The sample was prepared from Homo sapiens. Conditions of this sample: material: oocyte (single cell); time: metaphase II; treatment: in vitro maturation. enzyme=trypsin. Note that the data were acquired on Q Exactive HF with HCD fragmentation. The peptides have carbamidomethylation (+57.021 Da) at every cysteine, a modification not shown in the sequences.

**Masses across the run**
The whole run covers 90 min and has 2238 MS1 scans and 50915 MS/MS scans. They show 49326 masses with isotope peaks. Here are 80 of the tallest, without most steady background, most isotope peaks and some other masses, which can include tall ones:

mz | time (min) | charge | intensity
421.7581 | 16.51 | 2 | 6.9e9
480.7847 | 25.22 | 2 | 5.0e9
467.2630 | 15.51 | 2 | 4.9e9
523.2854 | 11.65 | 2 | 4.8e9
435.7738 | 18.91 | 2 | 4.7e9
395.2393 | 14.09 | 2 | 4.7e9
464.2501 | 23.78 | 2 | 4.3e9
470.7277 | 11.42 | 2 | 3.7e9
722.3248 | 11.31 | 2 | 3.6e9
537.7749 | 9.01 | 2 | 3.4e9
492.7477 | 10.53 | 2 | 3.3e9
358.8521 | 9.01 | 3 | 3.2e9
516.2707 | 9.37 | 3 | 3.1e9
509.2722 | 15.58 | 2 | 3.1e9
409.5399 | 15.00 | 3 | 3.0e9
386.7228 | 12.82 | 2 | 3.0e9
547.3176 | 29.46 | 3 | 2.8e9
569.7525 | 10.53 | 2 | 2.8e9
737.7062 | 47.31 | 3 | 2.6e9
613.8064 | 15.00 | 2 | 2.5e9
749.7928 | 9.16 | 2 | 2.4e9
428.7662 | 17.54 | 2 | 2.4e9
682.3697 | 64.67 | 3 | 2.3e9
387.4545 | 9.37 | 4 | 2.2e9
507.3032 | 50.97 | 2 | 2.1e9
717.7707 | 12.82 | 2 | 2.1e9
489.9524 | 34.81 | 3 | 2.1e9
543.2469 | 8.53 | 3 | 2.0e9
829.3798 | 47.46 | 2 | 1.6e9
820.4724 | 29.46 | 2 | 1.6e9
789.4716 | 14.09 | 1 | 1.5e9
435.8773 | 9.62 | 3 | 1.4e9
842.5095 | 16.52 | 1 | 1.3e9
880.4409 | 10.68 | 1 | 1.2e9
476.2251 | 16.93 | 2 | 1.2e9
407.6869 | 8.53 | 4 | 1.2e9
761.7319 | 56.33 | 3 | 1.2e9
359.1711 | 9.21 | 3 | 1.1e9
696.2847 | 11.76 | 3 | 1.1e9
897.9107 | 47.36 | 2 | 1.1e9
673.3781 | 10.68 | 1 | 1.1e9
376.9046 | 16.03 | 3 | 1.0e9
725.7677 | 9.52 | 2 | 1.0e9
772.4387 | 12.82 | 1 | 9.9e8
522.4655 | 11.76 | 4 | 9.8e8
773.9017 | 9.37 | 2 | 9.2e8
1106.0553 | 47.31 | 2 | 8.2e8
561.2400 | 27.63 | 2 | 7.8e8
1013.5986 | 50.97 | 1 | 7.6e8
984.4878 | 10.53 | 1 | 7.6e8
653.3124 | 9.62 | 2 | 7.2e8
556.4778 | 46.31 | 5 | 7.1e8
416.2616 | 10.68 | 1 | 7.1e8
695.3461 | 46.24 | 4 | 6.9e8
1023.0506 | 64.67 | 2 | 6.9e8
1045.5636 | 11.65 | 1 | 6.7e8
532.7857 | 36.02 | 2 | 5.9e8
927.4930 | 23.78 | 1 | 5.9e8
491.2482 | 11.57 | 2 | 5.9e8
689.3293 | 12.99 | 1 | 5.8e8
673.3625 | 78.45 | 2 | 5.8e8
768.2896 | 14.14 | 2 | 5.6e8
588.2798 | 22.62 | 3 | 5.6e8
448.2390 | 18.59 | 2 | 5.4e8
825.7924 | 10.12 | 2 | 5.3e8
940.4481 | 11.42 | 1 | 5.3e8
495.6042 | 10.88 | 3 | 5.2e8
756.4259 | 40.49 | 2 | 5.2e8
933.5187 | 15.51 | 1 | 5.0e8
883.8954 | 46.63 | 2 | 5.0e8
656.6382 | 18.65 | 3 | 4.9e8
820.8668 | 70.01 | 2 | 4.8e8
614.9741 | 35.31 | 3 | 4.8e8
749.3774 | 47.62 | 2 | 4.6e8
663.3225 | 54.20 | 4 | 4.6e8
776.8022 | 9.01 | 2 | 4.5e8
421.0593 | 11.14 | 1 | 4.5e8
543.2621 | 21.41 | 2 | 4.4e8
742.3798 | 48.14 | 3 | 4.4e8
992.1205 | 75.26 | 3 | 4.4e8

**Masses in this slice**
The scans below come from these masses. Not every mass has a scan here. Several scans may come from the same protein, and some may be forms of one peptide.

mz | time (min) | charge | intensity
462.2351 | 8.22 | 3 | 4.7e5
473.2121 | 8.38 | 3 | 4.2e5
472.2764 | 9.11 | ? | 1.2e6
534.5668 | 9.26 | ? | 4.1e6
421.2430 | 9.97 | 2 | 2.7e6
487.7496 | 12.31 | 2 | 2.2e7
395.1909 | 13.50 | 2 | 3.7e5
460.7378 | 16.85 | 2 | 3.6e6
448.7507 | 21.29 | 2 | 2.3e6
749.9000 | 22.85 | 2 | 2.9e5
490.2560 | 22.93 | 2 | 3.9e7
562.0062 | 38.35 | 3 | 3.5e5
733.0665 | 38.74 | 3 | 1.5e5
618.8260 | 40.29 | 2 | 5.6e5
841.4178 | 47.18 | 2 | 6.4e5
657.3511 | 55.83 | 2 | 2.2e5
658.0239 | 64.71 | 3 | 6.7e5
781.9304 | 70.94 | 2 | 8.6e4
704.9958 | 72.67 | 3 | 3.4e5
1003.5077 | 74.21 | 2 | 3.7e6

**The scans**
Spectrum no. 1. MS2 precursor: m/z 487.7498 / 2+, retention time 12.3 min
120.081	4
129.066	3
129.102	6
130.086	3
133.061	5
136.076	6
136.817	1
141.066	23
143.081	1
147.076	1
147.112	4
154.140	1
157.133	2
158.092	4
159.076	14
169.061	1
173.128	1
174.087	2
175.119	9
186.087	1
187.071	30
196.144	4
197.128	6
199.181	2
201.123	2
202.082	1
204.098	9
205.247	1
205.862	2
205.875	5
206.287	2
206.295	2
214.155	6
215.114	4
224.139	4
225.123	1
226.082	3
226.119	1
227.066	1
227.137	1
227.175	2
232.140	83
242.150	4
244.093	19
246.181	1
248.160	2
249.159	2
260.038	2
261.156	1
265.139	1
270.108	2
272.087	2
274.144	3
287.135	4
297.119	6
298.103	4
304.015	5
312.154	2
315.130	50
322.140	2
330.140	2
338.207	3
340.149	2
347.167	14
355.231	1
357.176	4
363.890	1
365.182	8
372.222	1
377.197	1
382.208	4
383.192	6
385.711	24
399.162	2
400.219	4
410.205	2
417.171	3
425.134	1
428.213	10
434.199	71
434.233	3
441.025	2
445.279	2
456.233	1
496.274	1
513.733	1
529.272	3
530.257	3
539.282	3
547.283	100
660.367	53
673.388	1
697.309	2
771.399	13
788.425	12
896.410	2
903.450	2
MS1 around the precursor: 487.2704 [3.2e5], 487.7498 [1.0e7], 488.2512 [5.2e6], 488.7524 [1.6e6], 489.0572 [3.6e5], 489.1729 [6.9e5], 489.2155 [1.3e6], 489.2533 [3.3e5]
Rank 1: ANELASDVR
Probability correct: 0.90
Other contenders: none in contention
Fragment annotation:
547.283  y(5)
660.367  y(6)
315.130  b(3)
771.399  y(7)-H2O
428.213  b(4)
175.119  y(1)
297.119  b(3)-H2O
287.135  a(3)
400.219  a(4)
158.092  a(2)
298.103  b(3)-NH3
357.176  int. NEL
274.144  y(5)²⁺
530.257  y(5)-NH3
529.272  y(5)-H2O
903.450  y(8)
410.205  b(4)-H2O
169.061  b(2)-NH3
265.139  y(5)-H2O²⁺
186.087  b(2)

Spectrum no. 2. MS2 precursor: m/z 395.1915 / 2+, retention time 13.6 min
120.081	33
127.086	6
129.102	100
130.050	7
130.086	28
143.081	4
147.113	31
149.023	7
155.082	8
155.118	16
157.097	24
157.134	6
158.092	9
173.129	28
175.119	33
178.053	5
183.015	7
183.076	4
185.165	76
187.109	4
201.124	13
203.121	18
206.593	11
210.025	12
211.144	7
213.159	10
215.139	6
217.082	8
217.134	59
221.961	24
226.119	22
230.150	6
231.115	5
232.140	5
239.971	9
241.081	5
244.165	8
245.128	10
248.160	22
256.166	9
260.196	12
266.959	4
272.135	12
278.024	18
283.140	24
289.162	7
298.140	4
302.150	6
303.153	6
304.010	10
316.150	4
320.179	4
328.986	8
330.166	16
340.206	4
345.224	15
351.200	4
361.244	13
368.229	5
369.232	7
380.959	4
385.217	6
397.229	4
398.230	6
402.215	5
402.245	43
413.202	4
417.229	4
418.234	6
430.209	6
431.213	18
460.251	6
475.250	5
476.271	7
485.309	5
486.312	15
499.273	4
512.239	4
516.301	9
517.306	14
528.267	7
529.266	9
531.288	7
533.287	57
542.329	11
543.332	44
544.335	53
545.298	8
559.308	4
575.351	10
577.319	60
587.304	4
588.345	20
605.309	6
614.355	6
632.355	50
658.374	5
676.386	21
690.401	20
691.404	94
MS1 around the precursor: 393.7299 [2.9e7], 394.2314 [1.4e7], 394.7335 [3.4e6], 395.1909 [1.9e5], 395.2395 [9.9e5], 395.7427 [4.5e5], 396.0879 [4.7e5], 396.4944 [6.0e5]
Rank 1: (ac)-SEADGLR
Probability correct: 0.90
Other contenders: none in contention
Fragment annotation:
175.119  y(1)
345.224  y(3)
158.092  y(1)-NH3
531.288  y(5)
130.050  b(1)
460.251  y(4)
241.081  b(2)-H2O

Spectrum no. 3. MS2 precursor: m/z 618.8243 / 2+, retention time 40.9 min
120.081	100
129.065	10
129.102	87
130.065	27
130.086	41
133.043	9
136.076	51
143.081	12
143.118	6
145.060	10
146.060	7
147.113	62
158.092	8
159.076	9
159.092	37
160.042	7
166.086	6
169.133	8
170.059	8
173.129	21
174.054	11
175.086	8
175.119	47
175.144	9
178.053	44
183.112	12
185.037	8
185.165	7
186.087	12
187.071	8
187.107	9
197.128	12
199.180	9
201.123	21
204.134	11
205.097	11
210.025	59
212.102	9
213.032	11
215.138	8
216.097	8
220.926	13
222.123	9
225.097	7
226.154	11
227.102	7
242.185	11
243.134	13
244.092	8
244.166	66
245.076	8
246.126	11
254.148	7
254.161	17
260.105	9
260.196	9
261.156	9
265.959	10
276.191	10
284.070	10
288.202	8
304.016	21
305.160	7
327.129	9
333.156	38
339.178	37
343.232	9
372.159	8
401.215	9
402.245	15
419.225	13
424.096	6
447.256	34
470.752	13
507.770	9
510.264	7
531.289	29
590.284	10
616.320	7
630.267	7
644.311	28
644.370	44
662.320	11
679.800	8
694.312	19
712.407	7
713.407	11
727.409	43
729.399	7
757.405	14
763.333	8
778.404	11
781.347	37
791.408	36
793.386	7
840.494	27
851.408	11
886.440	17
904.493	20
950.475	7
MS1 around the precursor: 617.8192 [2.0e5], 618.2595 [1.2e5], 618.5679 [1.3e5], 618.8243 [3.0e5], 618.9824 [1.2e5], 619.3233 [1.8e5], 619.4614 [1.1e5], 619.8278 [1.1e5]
Rank 1: FGQIM(ox)IENLR
Probability correct: 0.99
Other contenders: none in contention
Fragment annotation:
120.081  F immonium
175.119  y(1)
644.370  y(5)
727.409  y(6)-CH4SO
333.156  b(3)
791.408  y(6)
531.289  y(4)
840.494  y(7)-CH4SO
904.493  y(7)
402.245  y(3)
205.097  b(2)
507.770  y(8)-H2O²⁺
288.202  y(2)
158.092  y(1)-NH3
305.160  a(3)

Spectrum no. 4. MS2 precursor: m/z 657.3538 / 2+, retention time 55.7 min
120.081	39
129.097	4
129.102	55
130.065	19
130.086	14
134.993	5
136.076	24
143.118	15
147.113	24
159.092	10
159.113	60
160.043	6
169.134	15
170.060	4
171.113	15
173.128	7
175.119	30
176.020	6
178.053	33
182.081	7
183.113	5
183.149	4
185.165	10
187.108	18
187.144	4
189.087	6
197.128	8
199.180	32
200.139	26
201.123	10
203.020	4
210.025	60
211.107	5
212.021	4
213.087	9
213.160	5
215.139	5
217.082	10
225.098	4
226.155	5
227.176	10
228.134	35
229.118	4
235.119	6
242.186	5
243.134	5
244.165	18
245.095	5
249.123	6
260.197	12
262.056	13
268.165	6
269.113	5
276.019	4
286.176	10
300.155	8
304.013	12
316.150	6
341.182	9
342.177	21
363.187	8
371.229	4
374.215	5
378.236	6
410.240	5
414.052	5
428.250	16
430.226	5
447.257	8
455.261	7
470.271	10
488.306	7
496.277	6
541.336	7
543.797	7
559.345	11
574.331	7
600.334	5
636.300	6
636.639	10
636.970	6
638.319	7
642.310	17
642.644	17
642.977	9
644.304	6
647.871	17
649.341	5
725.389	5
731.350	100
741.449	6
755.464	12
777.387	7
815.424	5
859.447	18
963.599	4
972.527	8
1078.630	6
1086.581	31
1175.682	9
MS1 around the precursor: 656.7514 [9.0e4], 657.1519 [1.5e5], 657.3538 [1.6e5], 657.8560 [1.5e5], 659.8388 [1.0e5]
Rank 1: NLNLKPGECLR
Probability correct: 0.99
Other contenders: none in contention
Fragment annotation:
731.350  y(6)
228.134  b(2)
1086.581  y(9)
175.119  y(1)
200.139  a(2)
342.177  b(3)
859.447  y(7)
972.527  y(8)
455.261  b(4)
430.226  y(7)²⁺
211.107  b(2)-NH3
600.334  y(10)²⁺

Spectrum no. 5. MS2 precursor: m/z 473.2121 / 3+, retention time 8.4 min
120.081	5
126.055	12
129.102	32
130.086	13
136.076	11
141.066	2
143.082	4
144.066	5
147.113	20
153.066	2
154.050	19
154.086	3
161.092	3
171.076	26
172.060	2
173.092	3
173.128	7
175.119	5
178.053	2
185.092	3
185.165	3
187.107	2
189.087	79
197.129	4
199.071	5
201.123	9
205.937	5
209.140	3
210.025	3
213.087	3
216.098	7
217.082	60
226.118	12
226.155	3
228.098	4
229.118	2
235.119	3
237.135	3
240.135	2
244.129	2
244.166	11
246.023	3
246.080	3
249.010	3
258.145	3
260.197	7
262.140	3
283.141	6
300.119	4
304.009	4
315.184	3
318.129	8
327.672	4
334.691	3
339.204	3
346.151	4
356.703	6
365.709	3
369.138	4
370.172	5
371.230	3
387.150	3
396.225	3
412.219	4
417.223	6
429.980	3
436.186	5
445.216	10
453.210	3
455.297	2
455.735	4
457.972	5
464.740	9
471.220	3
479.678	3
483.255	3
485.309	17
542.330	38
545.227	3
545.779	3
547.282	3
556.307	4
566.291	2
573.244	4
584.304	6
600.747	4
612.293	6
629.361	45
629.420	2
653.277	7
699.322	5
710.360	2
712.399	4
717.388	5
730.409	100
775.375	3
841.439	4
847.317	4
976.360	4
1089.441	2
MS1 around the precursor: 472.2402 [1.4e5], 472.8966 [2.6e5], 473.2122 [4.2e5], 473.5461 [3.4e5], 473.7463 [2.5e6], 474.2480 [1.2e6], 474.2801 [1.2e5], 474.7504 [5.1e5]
Rank 1: LSQLENCHCEK
Probability correct: 0.90
Other contenders: none in contention
Fragment annotation:
129.102  y(1)-H2O
147.113  y(1)
130.086  y(1)-NH3
201.123  b(2)
173.128  a(2)
436.186  y(3)
976.360  y(7)
847.317  y(6)
600.747  y(9)-NH3²⁺
573.244  y(4)
545.227  y(8)²⁺
258.145  y(2)-H2O
479.678  y(7)-H2O²⁺
1089.441  y(8)

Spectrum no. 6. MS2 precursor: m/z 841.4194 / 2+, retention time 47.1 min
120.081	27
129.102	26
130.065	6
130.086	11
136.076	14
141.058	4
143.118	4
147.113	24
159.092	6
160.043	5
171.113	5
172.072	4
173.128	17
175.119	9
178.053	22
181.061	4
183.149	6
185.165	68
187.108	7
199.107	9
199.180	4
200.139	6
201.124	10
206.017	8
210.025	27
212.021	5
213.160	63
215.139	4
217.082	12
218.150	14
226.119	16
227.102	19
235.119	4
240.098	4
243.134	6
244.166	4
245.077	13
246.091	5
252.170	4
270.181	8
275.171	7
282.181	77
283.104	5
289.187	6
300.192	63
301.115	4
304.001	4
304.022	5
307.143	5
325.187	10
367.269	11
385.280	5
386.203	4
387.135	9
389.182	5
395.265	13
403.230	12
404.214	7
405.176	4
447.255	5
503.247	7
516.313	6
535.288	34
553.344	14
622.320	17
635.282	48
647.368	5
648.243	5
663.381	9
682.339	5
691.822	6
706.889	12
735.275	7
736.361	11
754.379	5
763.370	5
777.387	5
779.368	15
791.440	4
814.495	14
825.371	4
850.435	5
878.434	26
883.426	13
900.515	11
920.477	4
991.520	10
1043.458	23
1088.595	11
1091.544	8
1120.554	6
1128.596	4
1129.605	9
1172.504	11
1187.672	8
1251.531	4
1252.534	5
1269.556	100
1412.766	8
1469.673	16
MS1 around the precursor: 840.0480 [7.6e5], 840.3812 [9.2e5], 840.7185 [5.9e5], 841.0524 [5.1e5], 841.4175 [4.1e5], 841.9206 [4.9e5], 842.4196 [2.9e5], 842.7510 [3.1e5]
Rank 1: IVSLPECFNSPYGAK
Probability correct: 0.99
Other contenders: none in contention
Fragment annotation:
1269.556  y(11)
282.181  b(3)-H2O
185.165  a(2)
300.192  b(3)
213.160  b(2)
635.282  y(11)²⁺
535.288  y(5)
120.081  F immonium
129.102  y(1)-H2O
147.113  y(1)
1043.458  y(9)
227.102  int. PE
622.320  y(6)
1469.673  y(13)
218.150  y(2)
136.076  Y immonium
395.265  b(4)-H2O
883.426  y(8)
736.361  y(7)
130.086  y(1)-NH3
1172.504  y(10)
201.124  y(2)-NH3
387.135  int. PEC
199.107  int. PE-CO
187.108  int. VS
275.171  y(3)
735.275  int. PECFNS
200.139  y(2)-H2O
691.822  y(12)²⁺
1252.534  y(11)-NH3
648.243  int. PECFN
389.182  int. PYGA
405.176  int. SPYG

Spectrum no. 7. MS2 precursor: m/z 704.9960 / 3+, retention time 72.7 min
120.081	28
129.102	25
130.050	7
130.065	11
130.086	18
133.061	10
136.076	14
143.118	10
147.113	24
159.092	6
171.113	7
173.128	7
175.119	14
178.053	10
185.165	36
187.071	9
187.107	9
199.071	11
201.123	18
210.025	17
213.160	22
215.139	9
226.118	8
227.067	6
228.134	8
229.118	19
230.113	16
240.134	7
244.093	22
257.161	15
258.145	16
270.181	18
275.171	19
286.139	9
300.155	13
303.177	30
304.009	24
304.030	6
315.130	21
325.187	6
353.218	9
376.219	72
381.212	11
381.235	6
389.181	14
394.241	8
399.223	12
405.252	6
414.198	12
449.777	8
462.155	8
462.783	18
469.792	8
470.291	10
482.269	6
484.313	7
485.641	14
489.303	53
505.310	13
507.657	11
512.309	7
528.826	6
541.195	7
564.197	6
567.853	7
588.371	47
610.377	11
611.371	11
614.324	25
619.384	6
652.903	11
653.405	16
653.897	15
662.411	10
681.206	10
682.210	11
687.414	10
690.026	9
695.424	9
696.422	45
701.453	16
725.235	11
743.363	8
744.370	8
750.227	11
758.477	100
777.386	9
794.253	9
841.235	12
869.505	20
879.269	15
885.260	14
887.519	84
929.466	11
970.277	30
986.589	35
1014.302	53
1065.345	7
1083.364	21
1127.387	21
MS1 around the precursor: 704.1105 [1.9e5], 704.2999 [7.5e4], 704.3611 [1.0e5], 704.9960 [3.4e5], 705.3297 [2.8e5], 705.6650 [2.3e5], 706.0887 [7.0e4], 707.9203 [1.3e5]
Rank 1: LGGTIDDCELVEGLVLTQK and an iron(III) ion in place of three protons (+52.911 Da), position not fixed by the fragments
Probability correct: 0.90
Other contenders: none in contention
Fragment annotation:
758.477  y(7)
887.519  y(8)
376.219  y(3)
1014.302  b(9)
489.303  y(4)
588.371  y(5)
986.589  y(9)
129.102  y(1)-H2O
147.113  y(1)
1127.387  b(10)
869.505  y(8)-H2O
275.171  y(2)
130.086  y(1)-NH3
270.181  int. GLV
258.145  y(2)-NH3
701.453  y(6)
257.161  y(2)-H2O
885.260  b(8)
300.155  int. EGL
399.223  int. LVEG
725.235  b(7)
143.118  a(2)
286.139  int. VEG
228.134  b(3)
171.113  b(2)

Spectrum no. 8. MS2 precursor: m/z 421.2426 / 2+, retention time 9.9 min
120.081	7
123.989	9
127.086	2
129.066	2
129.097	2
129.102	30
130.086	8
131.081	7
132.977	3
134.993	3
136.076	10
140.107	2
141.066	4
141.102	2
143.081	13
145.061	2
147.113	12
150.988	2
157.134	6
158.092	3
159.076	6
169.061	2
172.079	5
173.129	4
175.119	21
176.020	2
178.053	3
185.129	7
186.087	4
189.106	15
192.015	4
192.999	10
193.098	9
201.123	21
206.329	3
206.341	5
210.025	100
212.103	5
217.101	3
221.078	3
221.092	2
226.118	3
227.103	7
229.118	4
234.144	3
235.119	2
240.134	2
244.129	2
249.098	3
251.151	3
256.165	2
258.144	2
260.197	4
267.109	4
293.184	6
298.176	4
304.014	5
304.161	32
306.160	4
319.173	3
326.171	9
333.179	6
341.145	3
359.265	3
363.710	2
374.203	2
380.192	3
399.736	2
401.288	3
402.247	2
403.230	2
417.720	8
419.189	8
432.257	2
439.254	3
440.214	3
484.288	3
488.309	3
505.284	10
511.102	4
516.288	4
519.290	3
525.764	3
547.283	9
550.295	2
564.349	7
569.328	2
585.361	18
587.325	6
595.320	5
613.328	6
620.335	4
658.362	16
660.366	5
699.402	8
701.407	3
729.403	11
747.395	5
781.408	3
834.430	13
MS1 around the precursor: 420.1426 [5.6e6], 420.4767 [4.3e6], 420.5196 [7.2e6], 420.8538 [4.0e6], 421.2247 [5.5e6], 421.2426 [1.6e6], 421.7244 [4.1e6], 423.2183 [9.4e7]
Rank 1: AANPEVLK
Probability correct: 0.90
Other contenders: none in contention
Fragment annotation:
129.102  y(1)-H2O
585.361  y(5)
143.081  b(2)
147.113  y(1)
699.402  y(6)
130.086  y(1)-NH3
293.184  y(5)²⁺
260.197  y(2)
359.265  y(3)
488.309  y(4)

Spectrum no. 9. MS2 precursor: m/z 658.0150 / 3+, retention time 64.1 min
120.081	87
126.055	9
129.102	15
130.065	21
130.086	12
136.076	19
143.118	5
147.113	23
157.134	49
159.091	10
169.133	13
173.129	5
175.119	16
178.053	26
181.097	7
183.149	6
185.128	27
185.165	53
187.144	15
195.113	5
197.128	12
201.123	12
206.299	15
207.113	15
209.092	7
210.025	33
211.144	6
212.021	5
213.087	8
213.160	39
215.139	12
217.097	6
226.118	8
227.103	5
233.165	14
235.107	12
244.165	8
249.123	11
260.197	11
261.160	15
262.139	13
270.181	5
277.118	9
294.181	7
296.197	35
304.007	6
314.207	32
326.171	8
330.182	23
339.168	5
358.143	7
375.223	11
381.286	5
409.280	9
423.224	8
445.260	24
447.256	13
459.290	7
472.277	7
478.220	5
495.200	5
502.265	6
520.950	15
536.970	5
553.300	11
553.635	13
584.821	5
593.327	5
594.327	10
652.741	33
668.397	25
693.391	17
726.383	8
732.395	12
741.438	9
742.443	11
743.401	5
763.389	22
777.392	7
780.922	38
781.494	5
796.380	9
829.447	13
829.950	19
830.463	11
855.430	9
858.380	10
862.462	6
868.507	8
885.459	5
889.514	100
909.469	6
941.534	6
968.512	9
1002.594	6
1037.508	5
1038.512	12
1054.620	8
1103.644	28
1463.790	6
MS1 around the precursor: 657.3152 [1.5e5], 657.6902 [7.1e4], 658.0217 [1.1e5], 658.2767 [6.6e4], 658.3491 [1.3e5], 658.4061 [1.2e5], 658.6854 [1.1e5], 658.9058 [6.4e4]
Rank 1: FSLVPMEHYSLPPVIDK
Probability correct: 0.99
Other contenders: none in contention
Fragment annotation:
120.081  F immonium
668.397  y(6)
147.113  y(1)
330.182  b(3)-H2O
763.389  y(13)²⁺
136.076  Y immonium
129.102  y(1)-H2O
207.113  a(2)
447.256  b(4)
262.139  y(2)
235.107  b(2)
130.086  y(1)-NH3
375.223  y(3)
868.507  y(8)
358.143  int. PME
294.181  int. PPV
217.097  b(2)-H2O
495.200  int. PMEH
584.821  y(10)²⁺

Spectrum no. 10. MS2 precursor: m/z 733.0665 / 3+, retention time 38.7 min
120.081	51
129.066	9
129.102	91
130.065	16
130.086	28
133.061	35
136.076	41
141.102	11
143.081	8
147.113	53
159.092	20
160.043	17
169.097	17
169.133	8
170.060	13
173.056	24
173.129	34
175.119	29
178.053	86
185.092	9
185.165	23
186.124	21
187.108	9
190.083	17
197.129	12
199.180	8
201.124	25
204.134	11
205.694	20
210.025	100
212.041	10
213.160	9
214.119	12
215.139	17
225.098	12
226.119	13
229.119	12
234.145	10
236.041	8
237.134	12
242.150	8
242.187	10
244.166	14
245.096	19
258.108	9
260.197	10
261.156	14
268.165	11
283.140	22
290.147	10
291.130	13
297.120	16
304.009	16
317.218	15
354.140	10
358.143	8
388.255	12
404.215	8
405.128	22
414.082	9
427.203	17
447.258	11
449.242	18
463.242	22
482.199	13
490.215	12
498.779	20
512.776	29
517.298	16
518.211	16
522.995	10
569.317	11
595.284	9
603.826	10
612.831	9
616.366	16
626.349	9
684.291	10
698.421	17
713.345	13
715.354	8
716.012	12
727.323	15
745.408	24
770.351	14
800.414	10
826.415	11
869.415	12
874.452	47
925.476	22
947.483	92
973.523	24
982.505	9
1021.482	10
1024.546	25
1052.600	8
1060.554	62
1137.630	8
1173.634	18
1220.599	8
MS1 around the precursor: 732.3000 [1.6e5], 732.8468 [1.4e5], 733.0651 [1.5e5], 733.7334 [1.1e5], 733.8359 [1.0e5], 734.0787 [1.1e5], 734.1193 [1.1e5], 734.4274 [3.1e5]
Rank 1: LKESSHSGVVLSVEEVEAGLK
Probability correct: 0.99
Other contenders: none in contention
Fragment annotation:
129.102  y(1)-H2O
1060.554  y(10)
147.113  y(1)
874.452  y(8)
512.776  b(10)²⁺
130.086  y(1)-NH3
1024.546  b(10)
973.523  y(9)
745.408  y(7)
463.242  b(9)²⁺
925.476  b(9)
1173.634  y(11)
517.298  y(5)
616.366  y(6)
317.218  y(3)
388.255  y(4)
569.317  b(11)²⁺
826.415  b(8)
260.197  y(2)
603.826  b(12)-H2O²⁺
242.187  b(2)
612.831  b(12)²⁺
258.108  int. EAG
242.150  int. AGL
1137.630  b(11)

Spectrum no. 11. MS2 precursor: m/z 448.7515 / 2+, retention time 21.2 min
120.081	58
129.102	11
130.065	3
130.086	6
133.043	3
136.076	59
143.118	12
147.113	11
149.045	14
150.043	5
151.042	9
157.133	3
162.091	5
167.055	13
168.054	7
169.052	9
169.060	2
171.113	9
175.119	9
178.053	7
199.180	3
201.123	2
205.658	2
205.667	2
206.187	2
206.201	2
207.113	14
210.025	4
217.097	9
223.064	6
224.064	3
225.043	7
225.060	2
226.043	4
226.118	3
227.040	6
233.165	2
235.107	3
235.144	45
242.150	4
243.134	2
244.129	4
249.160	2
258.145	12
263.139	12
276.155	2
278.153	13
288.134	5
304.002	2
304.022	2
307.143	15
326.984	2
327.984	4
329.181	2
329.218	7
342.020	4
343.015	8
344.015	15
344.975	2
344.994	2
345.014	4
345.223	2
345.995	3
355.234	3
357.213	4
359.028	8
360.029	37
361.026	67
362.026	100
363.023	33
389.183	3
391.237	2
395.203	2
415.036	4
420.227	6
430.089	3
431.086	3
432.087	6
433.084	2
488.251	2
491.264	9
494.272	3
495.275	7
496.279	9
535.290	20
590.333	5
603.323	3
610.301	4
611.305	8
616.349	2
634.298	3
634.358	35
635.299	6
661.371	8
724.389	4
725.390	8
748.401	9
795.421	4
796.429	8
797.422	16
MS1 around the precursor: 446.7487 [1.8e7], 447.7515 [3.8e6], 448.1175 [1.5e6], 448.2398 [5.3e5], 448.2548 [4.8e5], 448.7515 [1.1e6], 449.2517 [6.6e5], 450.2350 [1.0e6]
Rank 1: VYVSGLMK
Probability correct: 0.99
Other contenders: none in contention
Fragment annotation:
136.076  Y immonium
235.144  a(2)
634.358  y(6)
535.290  y(5)
797.422  y(7)
278.153  y(2)
263.139  b(2)
258.145  int. SGL
129.102  y(1)-H2O
147.113  y(1)
130.086  y(1)-NH3
244.129  int. VSG
357.213  int. VSGL
389.183  int. SGLM
226.118  int. VSG-H2O
488.251  b(5)-H2O
616.349  y(6)-H2O
391.237  y(3)

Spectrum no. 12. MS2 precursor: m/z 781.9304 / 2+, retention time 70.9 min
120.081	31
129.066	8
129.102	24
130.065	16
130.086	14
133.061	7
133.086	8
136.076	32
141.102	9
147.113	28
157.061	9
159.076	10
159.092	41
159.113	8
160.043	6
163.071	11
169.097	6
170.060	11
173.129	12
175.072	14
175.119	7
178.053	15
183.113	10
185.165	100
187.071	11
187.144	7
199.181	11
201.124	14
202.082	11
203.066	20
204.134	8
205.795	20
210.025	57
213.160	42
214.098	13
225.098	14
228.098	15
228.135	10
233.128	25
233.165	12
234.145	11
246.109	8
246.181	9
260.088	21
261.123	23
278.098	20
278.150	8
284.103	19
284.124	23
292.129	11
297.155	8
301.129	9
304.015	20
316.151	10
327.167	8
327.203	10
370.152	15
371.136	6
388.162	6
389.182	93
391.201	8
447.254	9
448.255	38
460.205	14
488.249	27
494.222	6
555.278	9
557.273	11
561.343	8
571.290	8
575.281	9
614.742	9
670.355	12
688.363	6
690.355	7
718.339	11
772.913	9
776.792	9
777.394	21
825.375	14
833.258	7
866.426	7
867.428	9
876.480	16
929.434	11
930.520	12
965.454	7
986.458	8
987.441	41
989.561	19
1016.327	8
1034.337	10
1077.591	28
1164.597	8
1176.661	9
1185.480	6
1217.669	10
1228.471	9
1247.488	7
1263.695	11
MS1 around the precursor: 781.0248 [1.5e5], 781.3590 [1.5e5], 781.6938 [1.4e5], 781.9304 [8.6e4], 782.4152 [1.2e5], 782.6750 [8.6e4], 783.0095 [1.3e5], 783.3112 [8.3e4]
Rank 1: not identified

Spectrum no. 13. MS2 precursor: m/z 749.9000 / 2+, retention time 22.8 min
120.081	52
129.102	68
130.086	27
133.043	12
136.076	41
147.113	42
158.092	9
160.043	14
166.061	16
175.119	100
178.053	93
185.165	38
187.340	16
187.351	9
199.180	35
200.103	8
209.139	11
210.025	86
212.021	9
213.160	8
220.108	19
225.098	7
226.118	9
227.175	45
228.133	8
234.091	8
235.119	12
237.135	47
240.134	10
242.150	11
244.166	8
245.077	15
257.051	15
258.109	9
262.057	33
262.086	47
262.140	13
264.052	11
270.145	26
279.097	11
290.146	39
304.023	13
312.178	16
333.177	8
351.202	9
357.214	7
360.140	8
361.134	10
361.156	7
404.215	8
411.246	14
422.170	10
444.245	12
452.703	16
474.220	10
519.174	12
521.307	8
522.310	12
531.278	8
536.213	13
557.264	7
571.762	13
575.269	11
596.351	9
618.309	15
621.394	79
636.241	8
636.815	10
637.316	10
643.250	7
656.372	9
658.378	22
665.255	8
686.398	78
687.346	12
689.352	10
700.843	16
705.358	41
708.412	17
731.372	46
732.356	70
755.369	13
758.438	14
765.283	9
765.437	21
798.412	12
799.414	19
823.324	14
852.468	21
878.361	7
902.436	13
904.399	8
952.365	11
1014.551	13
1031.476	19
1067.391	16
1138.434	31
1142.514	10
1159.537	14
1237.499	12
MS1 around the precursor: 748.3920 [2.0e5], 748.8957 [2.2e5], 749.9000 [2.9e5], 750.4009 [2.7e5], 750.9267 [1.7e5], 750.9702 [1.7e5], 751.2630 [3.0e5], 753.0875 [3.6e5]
Rank 1: LLIQEFHSSPAEK
Probability correct: 0.99
Other contenders: none in contention
Fragment annotation:
129.102  y(1)-H2O
120.081  F immonium
227.175  b(2)
147.113  y(1)
199.180  a(2)
130.086  y(1)-NH3
1031.476  y(9)
618.309  y(6)
1159.537  y(10)
571.762  y(10)-NH3²⁺
755.369  y(7)
902.436  y(8)
444.245  y(4)
1142.514  y(10)-NH3
637.316  y(11)²⁺ isotope
636.815  y(11)²⁺
531.278  y(5)

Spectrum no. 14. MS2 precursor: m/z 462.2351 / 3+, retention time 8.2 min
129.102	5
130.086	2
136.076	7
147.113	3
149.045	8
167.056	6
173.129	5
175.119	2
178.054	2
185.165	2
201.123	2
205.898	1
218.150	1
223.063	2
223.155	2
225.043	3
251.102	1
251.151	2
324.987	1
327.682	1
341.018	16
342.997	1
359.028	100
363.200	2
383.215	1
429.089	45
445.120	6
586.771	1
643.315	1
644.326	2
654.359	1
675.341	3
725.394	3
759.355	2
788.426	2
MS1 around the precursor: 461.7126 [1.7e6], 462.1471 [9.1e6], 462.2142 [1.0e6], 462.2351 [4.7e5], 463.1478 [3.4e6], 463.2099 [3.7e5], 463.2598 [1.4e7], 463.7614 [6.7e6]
Rank 1: VINDKHDDVMAK
Probability correct: 0.90
Other contenders: none in contention
Fragment annotation:
129.102  y(1)-H2O
147.113  y(1)
201.123  y(2)-NH3
185.165  a(2)
130.086  y(1)-NH3
586.771  y(10)²⁺
643.315  y(11)²⁺
218.150  y(2)

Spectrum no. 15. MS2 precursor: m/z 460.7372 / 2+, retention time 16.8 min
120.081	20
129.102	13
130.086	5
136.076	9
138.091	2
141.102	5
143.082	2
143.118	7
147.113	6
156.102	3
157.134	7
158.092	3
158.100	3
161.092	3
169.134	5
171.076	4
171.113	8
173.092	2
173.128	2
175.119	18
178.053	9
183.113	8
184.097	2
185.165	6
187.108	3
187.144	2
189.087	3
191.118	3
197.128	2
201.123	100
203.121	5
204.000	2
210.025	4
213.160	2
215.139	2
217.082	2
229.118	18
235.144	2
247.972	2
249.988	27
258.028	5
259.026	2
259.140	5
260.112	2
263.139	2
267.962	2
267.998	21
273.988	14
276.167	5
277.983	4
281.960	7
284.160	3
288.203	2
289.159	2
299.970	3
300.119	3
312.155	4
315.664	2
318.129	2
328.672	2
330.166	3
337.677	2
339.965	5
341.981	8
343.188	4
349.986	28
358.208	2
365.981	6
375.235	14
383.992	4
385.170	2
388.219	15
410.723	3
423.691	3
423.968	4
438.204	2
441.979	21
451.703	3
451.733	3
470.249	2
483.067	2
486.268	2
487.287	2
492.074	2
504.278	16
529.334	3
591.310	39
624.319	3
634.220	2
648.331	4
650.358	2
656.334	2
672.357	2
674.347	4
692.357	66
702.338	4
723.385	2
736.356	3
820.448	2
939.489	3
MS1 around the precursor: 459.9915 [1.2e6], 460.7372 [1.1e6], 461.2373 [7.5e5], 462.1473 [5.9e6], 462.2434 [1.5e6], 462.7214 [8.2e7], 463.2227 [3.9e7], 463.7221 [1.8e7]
Rank 1: DLTSEVTR
Probability correct: 0.99
Other contenders: none in contention
Fragment annotation:
201.123  a(2)
692.357  y(6)
591.310  y(5)
229.118  b(2)
175.119  y(1)
504.278  y(4)
375.235  y(3)
276.167  y(2)
259.140  y(2)-NH3
312.155  b(3)-H2O
674.347  y(6)-H2O
171.076  int. TS-H2O
189.087  int. TS
161.092  int. TS-CO
158.092  y(1)-NH3
300.119  int. TSE-H2O
330.166  b(3)
451.733  prec-H2O²⁺
217.082  int. SE
318.129  int. TSE
197.128  int. LT-H2O
358.208  y(3)-NH3
187.144  int. LT-CO
486.268  y(4)-H2O
337.677  y(6)-H2O²⁺
215.139  int. LT

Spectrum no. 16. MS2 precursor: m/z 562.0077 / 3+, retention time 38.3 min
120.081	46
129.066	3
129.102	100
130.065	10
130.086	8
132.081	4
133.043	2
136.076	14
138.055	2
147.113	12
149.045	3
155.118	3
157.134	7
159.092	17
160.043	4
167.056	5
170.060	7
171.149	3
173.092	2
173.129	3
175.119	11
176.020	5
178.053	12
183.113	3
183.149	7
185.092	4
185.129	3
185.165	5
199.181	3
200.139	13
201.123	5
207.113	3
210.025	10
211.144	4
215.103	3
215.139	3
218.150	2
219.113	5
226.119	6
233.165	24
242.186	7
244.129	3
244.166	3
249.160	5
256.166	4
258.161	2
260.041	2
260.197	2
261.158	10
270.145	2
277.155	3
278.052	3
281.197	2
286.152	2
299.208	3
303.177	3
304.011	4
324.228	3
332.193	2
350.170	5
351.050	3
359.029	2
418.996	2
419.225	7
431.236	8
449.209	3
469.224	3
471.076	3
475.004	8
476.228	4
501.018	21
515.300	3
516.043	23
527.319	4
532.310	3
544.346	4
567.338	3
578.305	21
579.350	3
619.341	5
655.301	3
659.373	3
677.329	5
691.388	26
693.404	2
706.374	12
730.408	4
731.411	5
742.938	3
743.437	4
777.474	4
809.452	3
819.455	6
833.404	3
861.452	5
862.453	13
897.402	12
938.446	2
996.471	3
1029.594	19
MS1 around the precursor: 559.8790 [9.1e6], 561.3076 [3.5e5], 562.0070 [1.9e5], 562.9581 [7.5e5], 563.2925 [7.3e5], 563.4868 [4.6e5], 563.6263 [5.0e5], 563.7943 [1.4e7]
Rank 1: AKVDLKPLLSSLSANK
Probability correct: 0.99
Other contenders: none in contention
Fragment annotation:
129.102  y(1)-H2O
1029.594  y(10)
200.139  b(2)
147.113  y(1)
706.374  y(7)
261.158  y(2)
130.086  y(1)-NH3
419.225  y(4)
819.455  y(8)
619.341  y(6)
527.319  b(5)
743.437  y(14)²⁺ isotope
183.113  b(2)-NH3
299.208  b(3)
532.310  y(5)
742.938  y(14)²⁺
515.300  y(10)²⁺
244.129  y(2)-NH3
579.350  y(11)²⁺
693.404  y(13)²⁺
281.197  b(3)-H2O
332.193  y(3)

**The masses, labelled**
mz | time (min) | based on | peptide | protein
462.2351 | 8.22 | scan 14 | VINDKHDDVMAK | PSMD1
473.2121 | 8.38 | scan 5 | LSQLENCHCEK | NELL1
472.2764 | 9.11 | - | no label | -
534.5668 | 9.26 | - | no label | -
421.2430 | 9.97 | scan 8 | AANPEVLK | FAM13A
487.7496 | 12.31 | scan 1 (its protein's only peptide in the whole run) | ANELASDVR | NRAP (rests on one peptide)
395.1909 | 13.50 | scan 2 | (ac)-SEADGLR | APMAP
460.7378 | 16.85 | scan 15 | DLTSEVTR | MYOCOS
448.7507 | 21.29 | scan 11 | VYVSGLMK | APMAP
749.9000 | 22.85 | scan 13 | LLIQEFHSSPAEK | TMEM143
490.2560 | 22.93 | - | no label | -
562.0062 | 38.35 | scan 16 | AKVDLKPLLSSLSANK | EIF4ENIF1
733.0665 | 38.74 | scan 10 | LKESSHSGVVLSVEEVEAGLK | EIF4ENIF1
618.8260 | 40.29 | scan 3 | FGQIM(ox)IENLR | LCMT1
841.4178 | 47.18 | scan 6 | IVSLPECFNSPYGAK | NIT2
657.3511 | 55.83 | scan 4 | NLNLKPGECLR | LGALS1
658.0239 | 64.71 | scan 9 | FSLVPMEHYSLPPVIDK | VPS13C
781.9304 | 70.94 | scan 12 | no label | -
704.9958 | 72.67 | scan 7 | LGGTIDDCELVEGLVLTQK, carrying an iron(III) ion in place of three protons (+52.911 Da) at an undetermined site | CCT4
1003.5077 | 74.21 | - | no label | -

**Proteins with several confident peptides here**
- Scans 2 and 11: 2 peptides of Adipocyte plasma membrane-associated protein (APMAP, Q9HDC9). These scans cover residues 2-8 and 284-291 of its 416 residues.
- Scans 10 and 16: 2 peptides of Eukaryotic translation initiation factor 4E transporter (EIF4ENIF1, Q9NRA8). These scans cover residues 405-420 and 423-443 of its 985 residues.